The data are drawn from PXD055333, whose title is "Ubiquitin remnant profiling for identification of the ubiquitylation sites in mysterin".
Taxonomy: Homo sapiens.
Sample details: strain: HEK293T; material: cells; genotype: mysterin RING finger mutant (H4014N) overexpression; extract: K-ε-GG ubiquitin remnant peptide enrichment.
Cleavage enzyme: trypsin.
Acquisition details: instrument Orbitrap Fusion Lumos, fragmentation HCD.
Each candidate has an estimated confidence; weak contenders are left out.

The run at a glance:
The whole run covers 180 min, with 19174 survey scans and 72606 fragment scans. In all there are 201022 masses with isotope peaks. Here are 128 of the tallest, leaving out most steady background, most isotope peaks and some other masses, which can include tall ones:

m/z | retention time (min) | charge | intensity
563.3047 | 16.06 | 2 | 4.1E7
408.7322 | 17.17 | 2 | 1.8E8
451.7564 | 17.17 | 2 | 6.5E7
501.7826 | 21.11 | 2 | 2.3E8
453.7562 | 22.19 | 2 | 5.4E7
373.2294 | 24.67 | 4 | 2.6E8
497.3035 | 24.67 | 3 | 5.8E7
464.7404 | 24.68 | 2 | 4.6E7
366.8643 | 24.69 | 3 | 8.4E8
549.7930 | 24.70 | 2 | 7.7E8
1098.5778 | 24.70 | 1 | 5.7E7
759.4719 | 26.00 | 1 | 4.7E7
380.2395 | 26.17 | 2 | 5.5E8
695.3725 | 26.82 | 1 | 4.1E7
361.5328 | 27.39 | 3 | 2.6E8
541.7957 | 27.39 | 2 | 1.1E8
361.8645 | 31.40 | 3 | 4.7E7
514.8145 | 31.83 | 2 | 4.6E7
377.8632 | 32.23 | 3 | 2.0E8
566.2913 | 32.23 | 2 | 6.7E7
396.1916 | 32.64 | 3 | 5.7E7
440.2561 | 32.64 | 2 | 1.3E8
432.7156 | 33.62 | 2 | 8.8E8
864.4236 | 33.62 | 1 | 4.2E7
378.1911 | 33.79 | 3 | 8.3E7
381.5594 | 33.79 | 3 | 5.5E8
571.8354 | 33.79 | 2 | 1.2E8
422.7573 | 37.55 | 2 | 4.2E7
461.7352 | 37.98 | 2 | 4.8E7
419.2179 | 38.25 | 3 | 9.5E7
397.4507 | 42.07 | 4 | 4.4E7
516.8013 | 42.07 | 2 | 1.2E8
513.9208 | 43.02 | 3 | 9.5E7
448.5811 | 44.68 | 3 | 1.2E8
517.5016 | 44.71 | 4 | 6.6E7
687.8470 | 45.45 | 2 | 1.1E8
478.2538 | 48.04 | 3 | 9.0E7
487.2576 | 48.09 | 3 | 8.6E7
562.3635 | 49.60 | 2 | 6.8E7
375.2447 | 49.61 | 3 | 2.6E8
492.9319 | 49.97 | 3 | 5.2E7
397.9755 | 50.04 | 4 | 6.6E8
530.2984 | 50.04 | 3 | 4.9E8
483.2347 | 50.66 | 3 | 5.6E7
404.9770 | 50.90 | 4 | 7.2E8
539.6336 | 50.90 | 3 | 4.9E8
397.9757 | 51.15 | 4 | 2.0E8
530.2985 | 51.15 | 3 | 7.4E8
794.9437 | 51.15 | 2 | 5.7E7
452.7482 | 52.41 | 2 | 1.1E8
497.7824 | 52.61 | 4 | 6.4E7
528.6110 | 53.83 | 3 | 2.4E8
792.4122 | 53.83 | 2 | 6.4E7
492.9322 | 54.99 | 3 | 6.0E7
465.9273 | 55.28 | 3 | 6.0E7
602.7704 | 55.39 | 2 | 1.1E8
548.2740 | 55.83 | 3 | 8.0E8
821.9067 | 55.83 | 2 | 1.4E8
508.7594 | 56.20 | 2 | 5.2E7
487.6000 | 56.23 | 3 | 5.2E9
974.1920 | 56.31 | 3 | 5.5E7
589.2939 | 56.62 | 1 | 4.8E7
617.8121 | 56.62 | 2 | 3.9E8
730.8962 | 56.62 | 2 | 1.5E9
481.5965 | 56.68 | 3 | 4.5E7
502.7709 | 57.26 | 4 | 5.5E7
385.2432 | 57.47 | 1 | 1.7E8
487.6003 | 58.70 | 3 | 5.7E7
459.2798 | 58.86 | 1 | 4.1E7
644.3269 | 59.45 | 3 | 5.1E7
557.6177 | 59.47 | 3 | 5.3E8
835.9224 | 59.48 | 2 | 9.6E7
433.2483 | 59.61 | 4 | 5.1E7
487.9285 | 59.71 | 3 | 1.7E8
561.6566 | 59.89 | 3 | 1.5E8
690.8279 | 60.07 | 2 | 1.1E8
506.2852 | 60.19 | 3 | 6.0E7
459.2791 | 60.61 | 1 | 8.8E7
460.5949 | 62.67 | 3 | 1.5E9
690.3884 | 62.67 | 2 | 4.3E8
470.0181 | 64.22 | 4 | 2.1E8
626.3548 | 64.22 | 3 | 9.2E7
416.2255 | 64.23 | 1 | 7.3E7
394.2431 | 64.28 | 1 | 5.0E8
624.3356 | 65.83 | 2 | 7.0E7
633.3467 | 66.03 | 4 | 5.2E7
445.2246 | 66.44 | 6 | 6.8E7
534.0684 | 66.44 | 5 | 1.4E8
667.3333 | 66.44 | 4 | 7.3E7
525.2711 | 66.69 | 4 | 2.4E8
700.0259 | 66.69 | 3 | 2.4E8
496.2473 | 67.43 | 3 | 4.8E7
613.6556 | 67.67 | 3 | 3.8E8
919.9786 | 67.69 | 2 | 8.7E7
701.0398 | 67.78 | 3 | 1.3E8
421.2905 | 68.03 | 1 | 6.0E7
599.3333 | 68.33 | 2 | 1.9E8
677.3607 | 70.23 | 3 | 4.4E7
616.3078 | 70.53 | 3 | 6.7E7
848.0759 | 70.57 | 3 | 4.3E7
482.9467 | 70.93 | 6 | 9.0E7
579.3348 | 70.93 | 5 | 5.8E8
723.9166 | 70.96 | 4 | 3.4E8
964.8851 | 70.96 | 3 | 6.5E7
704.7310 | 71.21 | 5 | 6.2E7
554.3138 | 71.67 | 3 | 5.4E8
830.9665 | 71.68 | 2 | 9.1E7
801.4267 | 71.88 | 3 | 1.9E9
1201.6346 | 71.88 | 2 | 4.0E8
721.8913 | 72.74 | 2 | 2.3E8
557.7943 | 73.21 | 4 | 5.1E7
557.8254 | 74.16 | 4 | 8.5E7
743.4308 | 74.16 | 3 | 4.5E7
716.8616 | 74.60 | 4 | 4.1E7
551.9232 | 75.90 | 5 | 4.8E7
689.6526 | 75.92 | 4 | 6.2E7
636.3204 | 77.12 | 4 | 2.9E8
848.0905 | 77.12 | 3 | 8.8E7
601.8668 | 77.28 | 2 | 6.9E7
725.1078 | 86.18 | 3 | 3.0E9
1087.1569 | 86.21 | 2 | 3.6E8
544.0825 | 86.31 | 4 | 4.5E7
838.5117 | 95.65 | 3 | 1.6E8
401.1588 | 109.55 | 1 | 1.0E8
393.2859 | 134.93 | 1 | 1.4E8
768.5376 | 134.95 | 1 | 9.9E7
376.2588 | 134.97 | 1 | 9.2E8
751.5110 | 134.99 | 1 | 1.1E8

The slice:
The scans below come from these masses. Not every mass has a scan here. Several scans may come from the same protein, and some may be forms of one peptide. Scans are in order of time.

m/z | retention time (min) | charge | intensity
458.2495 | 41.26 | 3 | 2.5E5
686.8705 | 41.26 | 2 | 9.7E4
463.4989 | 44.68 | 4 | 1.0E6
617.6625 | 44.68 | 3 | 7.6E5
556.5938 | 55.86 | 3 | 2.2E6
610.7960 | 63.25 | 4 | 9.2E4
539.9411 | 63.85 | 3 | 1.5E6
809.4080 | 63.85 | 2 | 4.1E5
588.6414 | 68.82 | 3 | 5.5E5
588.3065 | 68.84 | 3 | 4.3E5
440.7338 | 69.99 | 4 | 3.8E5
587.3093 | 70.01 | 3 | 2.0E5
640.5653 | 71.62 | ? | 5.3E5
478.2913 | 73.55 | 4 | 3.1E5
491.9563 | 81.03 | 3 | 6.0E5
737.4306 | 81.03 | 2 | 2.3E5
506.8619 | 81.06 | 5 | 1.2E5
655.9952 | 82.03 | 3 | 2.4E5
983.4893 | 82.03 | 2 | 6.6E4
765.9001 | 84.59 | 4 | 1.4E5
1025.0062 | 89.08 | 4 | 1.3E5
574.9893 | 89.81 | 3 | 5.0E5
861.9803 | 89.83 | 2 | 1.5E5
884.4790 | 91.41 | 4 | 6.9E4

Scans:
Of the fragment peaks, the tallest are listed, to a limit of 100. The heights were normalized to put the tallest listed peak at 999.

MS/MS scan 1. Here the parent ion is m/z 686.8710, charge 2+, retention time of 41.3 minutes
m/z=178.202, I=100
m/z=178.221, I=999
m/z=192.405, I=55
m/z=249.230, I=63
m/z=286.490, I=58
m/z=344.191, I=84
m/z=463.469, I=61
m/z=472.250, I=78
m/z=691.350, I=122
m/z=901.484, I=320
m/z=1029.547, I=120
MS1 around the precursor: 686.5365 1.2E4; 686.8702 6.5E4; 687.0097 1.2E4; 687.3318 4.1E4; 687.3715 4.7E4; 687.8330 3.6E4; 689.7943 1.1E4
Explained peaks: 691.350 = y6, 901.484 = y8, 1029.547 = y9, 344.191 = b2, 472.250 = b3
Possible sequences:
- TK[+114.0429]QPIPAAYNR 90%

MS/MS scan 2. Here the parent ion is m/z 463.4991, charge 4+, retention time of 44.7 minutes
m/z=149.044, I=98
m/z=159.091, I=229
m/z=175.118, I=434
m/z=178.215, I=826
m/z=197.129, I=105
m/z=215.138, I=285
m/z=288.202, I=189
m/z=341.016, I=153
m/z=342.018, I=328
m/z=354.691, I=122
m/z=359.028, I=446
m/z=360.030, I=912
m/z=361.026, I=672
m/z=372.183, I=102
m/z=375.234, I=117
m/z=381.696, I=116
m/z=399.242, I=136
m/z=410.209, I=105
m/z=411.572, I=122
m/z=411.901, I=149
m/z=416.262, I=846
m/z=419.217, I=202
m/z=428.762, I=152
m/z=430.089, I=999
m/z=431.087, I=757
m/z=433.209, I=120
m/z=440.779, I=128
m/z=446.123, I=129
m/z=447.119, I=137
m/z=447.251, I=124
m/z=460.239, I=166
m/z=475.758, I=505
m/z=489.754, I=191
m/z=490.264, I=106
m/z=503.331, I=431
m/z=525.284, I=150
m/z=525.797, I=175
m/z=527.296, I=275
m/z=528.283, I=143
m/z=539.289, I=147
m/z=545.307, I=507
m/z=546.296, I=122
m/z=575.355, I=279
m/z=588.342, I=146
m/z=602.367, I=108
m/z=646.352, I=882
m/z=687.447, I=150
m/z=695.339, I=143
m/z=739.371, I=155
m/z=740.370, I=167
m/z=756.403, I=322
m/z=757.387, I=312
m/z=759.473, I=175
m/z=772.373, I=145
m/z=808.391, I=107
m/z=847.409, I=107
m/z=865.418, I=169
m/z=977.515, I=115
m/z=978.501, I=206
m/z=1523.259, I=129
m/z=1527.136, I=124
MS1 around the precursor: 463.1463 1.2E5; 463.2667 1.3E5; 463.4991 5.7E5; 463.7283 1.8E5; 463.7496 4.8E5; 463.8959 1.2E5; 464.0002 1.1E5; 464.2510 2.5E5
Explained peaks: 175.118 = y1, 288.202 = y2, 416.262 = y3, 545.307 = y4, 646.352 = y5, 808.391 = b6, 865.418 = b7, 433.209 = b7(2+), 978.501 = b8, 489.754 = b8(2+), 539.289 = b9(2+), 527.296 = y4-H2O, 528.283 = y4-NH3, 756.403 = y6-H2O, 757.387 = y6-NH3, 847.409 = b7-H2O, 215.138 = a2
Possible sequences:
- LEGHK[+114.0429]EGIVQTEQIR 99%

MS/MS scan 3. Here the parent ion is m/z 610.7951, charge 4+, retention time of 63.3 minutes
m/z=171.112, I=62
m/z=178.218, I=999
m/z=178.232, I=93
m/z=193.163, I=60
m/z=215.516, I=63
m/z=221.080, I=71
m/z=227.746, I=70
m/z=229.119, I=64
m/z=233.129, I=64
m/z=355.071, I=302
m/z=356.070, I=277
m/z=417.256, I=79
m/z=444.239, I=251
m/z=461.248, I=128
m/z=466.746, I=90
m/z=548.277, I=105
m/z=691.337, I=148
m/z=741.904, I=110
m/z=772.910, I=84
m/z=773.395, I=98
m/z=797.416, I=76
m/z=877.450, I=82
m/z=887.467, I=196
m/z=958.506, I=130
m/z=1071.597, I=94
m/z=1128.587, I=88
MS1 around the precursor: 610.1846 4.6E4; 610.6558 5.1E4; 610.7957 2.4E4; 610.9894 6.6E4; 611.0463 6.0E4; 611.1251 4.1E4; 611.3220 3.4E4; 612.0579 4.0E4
Explained peaks: 461.248 = y5, 691.337 = y7, 877.450 = y9, 229.119 = b2
Possible sequences:
- IDTMGTYHGMTLK[+114.0429]SVTEGASAR 60%

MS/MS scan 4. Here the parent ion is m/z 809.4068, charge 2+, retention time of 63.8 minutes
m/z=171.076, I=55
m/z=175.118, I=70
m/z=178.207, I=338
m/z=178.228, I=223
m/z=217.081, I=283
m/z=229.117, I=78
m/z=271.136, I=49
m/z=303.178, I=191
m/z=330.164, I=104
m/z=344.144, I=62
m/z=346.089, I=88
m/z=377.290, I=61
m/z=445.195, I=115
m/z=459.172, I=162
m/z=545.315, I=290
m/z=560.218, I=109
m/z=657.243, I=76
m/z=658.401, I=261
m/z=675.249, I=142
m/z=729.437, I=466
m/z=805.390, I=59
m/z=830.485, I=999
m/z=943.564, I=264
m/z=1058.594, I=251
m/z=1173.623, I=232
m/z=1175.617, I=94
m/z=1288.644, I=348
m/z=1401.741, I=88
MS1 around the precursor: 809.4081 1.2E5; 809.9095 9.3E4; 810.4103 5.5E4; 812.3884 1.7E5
Explained peaks: 175.118 = y1, 303.178 = y2, 545.315 = y3, 658.401 = y4, 729.437 = y5, 830.485 = y6, 943.564 = y7, 1058.594 = y8, 1173.623 = y9, 1288.644 = y10, 1401.741 = y11, 217.081 = b2, 330.164 = b3, 445.195 = b4, 560.218 = b5, 675.249 = b6, 657.243 = b6-H2O, 229.117 = internal DL, 344.144 = internal DLD, 346.089 = internal DDD, 459.172 = internal DLDD
Possible sequences:
- TDLDDDITALK[+114.0429]QR 99%

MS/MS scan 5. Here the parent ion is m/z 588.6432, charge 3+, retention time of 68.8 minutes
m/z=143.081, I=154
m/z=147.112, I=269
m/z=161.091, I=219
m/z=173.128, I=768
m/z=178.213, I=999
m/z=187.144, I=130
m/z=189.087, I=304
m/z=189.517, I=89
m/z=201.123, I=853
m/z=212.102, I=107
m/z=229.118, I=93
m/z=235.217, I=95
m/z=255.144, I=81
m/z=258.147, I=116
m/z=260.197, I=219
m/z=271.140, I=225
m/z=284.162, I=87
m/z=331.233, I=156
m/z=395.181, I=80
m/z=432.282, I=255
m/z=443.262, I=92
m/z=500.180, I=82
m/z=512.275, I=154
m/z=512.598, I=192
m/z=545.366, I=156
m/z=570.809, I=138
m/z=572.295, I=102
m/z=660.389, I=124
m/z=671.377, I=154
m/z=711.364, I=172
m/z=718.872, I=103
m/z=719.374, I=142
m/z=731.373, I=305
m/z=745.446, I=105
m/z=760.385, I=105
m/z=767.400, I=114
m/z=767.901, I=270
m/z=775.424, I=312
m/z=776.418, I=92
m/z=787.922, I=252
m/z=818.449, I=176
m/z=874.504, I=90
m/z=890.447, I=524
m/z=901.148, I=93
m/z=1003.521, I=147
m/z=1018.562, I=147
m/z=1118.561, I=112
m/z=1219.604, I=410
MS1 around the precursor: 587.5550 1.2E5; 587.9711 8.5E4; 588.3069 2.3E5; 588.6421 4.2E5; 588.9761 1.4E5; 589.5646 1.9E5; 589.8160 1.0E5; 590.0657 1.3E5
Explained peaks: 147.112 = y1, 260.197 = y2, 331.233 = y3, 432.282 = y4, 545.366 = y5, 660.389 = y6, 775.424 = y7, 890.447 = y8, 1003.521 = y9, 1118.561 = y10, 1219.604 = y11, 731.373 = y12(2+), 787.922 = y13(2+), 189.087 = b2, 760.385 = b6, 284.162 = b3-H2O, 161.091 = a2
Possible sequences:
- STIK[+114.0429]TDLDDDITALK at M+1 99%

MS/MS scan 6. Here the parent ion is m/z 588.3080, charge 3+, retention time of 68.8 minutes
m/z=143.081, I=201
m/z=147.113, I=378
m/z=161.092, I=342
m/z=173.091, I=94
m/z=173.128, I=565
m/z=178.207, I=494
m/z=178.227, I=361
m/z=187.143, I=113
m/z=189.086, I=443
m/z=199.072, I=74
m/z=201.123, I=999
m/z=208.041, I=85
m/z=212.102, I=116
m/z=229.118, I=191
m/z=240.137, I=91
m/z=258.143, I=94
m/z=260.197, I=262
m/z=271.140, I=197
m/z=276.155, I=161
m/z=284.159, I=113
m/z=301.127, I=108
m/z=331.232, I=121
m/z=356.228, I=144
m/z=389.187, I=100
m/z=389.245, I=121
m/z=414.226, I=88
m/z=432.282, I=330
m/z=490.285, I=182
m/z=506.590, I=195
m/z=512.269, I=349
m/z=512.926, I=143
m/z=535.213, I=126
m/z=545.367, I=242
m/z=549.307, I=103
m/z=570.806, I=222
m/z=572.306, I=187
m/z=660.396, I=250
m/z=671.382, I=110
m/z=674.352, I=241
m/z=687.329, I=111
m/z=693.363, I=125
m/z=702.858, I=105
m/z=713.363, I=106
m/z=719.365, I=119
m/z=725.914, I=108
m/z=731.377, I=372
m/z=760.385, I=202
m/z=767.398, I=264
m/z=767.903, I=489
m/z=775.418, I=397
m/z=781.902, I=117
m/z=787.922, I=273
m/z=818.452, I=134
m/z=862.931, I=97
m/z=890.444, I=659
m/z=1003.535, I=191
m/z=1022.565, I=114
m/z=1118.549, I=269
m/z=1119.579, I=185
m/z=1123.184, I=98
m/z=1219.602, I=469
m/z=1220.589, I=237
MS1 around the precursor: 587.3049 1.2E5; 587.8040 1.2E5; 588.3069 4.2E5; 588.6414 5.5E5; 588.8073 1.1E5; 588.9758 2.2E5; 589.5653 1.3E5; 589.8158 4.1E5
Explained peaks: 147.113 = y1, 260.197 = y2, 331.232 = y3, 432.282 = y4, 545.367 = y5, 660.396 = y6, 775.418 = y7, 890.444 = y8, 1003.535 = y9, 1118.549 = y10, 1219.602 = y11, 731.377 = y12(2+), 787.922 = y13(2+), 189.086 = b2, 760.385 = b6, 284.159 = b3-H2O, 161.092 = a2, 572.306 = internal IK[+114.0429]TD
Possible sequences:
- STIK[+114.0429]TDLDDDITALK 99%

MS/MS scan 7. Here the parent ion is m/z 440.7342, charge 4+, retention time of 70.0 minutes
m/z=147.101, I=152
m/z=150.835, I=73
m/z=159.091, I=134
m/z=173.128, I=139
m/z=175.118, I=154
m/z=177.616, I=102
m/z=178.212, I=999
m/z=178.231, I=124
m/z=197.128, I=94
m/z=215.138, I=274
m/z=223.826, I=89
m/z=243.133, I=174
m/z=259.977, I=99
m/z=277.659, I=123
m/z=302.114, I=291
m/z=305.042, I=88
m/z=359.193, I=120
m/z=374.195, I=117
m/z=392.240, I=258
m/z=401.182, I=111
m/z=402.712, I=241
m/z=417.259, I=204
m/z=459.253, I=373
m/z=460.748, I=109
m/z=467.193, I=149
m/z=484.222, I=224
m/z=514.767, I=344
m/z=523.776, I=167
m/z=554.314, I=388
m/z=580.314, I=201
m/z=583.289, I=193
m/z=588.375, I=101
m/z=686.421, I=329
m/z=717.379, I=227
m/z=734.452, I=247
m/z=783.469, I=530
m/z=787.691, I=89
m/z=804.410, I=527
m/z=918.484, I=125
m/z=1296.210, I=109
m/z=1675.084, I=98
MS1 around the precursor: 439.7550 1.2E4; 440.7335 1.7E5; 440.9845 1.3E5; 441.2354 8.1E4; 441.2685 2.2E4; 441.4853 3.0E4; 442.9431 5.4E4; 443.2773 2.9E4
Explained peaks: 175.118 = y1, 417.259 = y2, 554.314 = y3, 277.659 = y3(2+), 717.379 = y4, 359.193 = y4(2+), 804.410 = y5, 402.712 = y5(2+), 459.253 = y6(2+), 523.776 = y7(2+), 580.314 = y8(2+), 302.114 = b2, 401.182 = b3, 514.767 = y7-H2O(2+), 484.222 = b4-H2O, 583.289 = b5-H2O, 215.138 = internal LE-CO, 243.133 = internal LE, 159.091 = Imm-W
Possible sequences:
- WDVTVLELSYHK[+114.0429]R 99%

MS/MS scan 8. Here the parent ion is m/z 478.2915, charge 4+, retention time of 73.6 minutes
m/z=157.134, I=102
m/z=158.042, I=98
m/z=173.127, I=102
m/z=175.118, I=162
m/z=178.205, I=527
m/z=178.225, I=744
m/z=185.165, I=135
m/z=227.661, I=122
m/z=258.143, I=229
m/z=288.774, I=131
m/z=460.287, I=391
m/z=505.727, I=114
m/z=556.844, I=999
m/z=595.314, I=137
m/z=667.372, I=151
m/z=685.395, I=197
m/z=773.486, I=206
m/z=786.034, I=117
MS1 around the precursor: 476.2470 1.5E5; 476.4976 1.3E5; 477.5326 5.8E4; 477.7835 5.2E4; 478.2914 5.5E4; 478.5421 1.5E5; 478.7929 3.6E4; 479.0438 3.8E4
Explained peaks: 175.118 = y1, 460.287 = y4, 773.486 = y7, 556.844 = y9(2+), 685.395 = b5, 667.372 = b5-H2O
Possible sequences:
- EK[+114.0429]SIILPK[+114.0429]SLISVVR 30%

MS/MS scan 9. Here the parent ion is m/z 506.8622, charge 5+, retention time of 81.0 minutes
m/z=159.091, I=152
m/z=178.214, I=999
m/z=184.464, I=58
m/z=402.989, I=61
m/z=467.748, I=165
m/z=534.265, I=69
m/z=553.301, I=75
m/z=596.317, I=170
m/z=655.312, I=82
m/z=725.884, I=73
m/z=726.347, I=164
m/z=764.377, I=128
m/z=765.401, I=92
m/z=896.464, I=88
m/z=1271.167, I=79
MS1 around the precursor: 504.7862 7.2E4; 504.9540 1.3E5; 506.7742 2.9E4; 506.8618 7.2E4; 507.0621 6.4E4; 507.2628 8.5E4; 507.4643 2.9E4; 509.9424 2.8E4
Explained peaks: 764.377 = y6, 467.748 = y8(2+), 596.317 = y11(2+), 655.312 = b6, 726.347 = b7, 896.464 = b9, 159.091 = Imm-W
Possible sequences:
- MAHLAMAVAWGTVSGIAVDTHVHR 90%

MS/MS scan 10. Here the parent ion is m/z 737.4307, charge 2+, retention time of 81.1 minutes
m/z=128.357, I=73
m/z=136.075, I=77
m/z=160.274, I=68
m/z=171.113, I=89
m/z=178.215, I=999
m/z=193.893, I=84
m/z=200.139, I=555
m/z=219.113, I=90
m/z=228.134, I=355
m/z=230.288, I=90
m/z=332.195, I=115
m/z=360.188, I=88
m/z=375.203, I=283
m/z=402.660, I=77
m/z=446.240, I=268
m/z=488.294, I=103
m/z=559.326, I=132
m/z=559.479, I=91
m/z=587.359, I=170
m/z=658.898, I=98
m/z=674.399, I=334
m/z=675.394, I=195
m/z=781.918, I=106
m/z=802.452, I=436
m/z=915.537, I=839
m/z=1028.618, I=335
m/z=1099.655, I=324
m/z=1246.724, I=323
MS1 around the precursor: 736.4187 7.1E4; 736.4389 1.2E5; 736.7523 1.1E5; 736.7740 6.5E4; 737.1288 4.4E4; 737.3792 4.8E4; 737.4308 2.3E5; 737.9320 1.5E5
Explained peaks: 488.294 = y3, 587.359 = y4, 674.399 = y5, 802.452 = y6, 915.537 = y7, 1028.618 = y8, 1099.655 = y9, 1246.724 = y10, 228.134 = b2, 375.203 = b3, 446.240 = b4, 559.326 = b5, 200.139 = a2, 219.113 = internal FA, 332.195 = internal IFA
Possible sequences:
- NIFAILQSVK[+114.0429]AR 99%

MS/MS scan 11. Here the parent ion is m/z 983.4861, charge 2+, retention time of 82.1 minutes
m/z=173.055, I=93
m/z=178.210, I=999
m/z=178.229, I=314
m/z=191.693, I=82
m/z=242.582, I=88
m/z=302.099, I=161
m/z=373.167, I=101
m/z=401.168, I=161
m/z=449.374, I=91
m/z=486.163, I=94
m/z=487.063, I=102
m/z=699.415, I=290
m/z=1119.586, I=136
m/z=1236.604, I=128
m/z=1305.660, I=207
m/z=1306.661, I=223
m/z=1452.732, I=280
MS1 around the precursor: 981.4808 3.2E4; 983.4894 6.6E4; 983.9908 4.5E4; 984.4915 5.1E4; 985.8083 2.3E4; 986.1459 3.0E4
Explained peaks: 699.415 = y5, 1119.586 = y8, 1305.660 = y10, 1452.732 = y11, 173.055 = b2, 302.099 = b3, 401.168 = b4, 1306.661 = y10 13C
Possible sequences:
- GDEVIFGEFSWPK[+114.0429]NVK 85%

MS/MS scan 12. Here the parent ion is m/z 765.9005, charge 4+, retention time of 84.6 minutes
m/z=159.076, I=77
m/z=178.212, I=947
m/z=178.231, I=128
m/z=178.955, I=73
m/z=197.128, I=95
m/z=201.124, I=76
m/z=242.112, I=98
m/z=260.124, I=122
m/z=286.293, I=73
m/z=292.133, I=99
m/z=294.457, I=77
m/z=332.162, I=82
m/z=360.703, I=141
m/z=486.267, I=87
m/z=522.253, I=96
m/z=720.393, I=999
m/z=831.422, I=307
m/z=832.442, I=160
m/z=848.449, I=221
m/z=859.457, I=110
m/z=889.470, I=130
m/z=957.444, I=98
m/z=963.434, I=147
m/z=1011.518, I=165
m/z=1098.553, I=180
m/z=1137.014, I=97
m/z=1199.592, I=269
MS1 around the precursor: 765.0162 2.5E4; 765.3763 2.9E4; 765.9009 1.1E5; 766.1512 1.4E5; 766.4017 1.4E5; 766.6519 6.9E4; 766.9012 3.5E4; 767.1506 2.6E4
Explained peaks: 720.393 = y6, 360.703 = y6(2+), 848.449 = y7, 1011.518 = y8, 1098.553 = y9, 1199.592 = y10, 159.076 = b2, 260.124 = b3, 831.422 = y7-NH3, 242.112 = b3-H2O, 201.124 = internal SL, 332.162 = internal PFS
Possible sequences:
- SATLETKPESK[+114.0429]YVSLITSYQPFSLEK 45%
- SATLETK[+114.0429]PESKYVSLITSYQPFSLEK 45%
Localization is not certain.

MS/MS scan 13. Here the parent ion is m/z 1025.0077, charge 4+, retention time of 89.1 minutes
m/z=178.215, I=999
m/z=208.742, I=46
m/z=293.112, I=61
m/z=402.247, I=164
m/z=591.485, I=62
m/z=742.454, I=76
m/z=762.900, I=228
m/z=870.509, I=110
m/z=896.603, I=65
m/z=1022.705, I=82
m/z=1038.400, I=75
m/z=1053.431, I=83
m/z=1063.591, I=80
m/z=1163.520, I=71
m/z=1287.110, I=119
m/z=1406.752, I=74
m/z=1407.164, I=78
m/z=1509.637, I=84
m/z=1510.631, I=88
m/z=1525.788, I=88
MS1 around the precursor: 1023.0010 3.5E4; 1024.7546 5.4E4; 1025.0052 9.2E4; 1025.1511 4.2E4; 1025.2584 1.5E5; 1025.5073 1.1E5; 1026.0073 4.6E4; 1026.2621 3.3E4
Explained peaks: 402.247 = y3, 742.454 = y6, 870.509 = y7, 762.900 = y12(2+), 1509.637 = b15, 1510.631 = b15 13C
Possible sequences:
- VAYEGSDSEKGEGAEPLK[+114.0429]VPVWEPQDWQQQLVNIR at M+1 50%
- VAYEGSDSEK[+114.0429]GEGAEPLKVPVWEPQDWQQQLVNIR at M+1 5%
Localization is not certain.

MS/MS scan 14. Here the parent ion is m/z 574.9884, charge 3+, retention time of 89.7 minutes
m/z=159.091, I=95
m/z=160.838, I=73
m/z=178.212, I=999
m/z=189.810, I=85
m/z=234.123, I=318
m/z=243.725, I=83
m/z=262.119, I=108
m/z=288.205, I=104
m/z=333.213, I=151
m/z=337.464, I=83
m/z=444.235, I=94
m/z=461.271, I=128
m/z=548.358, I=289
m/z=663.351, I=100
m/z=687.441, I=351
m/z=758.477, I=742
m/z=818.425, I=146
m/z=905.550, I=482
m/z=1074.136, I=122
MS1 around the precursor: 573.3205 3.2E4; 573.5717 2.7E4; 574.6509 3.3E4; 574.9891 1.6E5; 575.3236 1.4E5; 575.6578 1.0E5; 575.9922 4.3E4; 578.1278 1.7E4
Explained peaks: 333.213 = y3, 461.271 = y4, 687.441 = y6, 758.477 = y7, 905.550 = y8, 262.119 = b2, 818.425 = b6, 234.123 = a2
Possible sequences:
- NFSK[+114.0429]NIFAILQSVK 90%

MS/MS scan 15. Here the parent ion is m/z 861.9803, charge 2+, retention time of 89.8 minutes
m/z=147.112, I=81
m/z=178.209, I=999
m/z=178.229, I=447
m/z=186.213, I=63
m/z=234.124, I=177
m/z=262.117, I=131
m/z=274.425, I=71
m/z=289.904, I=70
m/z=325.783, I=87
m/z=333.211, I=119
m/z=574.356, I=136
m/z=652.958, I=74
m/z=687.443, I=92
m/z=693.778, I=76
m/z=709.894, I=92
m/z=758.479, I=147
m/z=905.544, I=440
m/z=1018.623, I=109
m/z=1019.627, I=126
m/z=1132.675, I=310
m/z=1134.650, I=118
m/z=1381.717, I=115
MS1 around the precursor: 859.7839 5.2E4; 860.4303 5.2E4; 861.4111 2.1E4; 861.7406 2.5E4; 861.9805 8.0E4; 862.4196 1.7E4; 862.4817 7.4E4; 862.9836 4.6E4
The same neutral mass as scan 14, in a different charge state and at about the same time. Shared peaks include scan 14's b2, y3, y6, y7 and y8.
Explained peaks: 147.112 = y1, 333.211 = y3, 574.356 = y5, 687.443 = y6, 758.479 = y7, 905.544 = y8, 1018.623 = y9, 1132.675 = y10, 262.117 = b2, 234.124 = a2, 1019.627 = y9 13C
Possible sequences:
- NFSK[+114.0429]NIFAILQSVK 99%

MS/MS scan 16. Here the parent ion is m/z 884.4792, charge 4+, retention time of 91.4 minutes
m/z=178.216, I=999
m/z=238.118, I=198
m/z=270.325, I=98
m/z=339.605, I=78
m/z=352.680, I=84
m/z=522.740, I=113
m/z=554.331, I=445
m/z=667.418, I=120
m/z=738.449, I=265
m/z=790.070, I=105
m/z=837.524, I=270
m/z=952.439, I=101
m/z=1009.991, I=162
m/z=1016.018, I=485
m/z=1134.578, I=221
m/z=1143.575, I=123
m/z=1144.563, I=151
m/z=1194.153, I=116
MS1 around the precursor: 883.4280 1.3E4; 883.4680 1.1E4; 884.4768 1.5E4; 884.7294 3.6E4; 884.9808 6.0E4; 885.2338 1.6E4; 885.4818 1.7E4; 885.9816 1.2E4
Explained peaks: 554.331 = y6, 667.418 = y7, 738.449 = y8, 837.524 = y9, 1016.018 = b17(2+), 1143.575 = b20(2+), 1134.578 = b20-H2O(2+)
Possible sequences:
- YIK[+114.0429]QTSAILQQHYGGDIPASVAELVALPGVGPK 60%

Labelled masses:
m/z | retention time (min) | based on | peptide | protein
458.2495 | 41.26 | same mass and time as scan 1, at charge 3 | TK[+114.0429]QPIPAAYNR | CDC73
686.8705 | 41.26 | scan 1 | TK[+114.0429]QPIPAAYNR | CDC73
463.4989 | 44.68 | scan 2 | LEGHK[+114.0429]EGIVQTEQIR | CDC73
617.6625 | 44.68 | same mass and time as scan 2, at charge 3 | LEGHK[+114.0429]EGIVQTEQIR | CDC73
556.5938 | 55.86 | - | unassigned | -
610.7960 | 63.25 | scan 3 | IDTMGTYHGMTLK[+114.0429]SVTEGASAR (uncertain) | CDC73, if the peptide is right
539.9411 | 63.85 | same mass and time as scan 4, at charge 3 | TDLDDDITALK[+114.0429]QR | CDC73
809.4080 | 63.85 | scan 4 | TDLDDDITALK[+114.0429]QR | CDC73
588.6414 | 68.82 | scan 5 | STIK[+114.0429]TDLDDDITALK at M+1 | CDC73
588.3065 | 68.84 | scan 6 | STIK[+114.0429]TDLDDDITALK | CDC73
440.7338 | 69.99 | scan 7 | WDVTVLELSYHK[+114.0429]R | CDC73
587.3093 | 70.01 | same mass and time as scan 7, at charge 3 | WDVTVLELSYHK[+114.0429]R | CDC73
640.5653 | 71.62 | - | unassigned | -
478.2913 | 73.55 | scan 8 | EK[+114.0429]SIILPK[+114.0429]SLISVVR (only a guess) | IFNGR1, if the peptide is right
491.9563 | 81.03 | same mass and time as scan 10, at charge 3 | NIFAILQSVK[+114.0429]AR | CDC73
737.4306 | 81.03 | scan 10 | NIFAILQSVK[+114.0429]AR | CDC73
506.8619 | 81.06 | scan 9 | MAHLAMAVAWGTVSGIAVDTHVHR | NTHL1
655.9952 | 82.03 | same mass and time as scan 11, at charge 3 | GDEVIFGEFSWPK[+114.0429]NVK | CDC73
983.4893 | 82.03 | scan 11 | GDEVIFGEFSWPK[+114.0429]NVK | CDC73
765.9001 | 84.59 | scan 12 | SATLETKPESK[+114.0429]YVSLITSYQPFSLEK (site uncertain) | IFNGR1
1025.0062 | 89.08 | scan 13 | VAYEGSDSEKGEGAEPLK[+114.0429]VPVWEPQDWQQQLVNIR at M+1 (uncertain) | NTHL1, if the peptide is right
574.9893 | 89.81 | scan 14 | NFSK[+114.0429]NIFAILQSVK | CDC73
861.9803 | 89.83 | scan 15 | NFSK[+114.0429]NIFAILQSVK | CDC73
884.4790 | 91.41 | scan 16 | YIK[+114.0429]QTSAILQQHYGGDIPASVAELVALPGVGPK (uncertain) | NTHL1, if the peptide is right

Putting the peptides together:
- Scans 1, 2, 4, 5, 6, 7, 10, 11, 14 and 15: 8 peptides of Parafibromin (CDC73, Q6P1J9). These scans cover residues 22-37, 157-171, 195-211, 244-259, 282-292 and 492-504 of its 531 residues. Scan 3 may belong here too.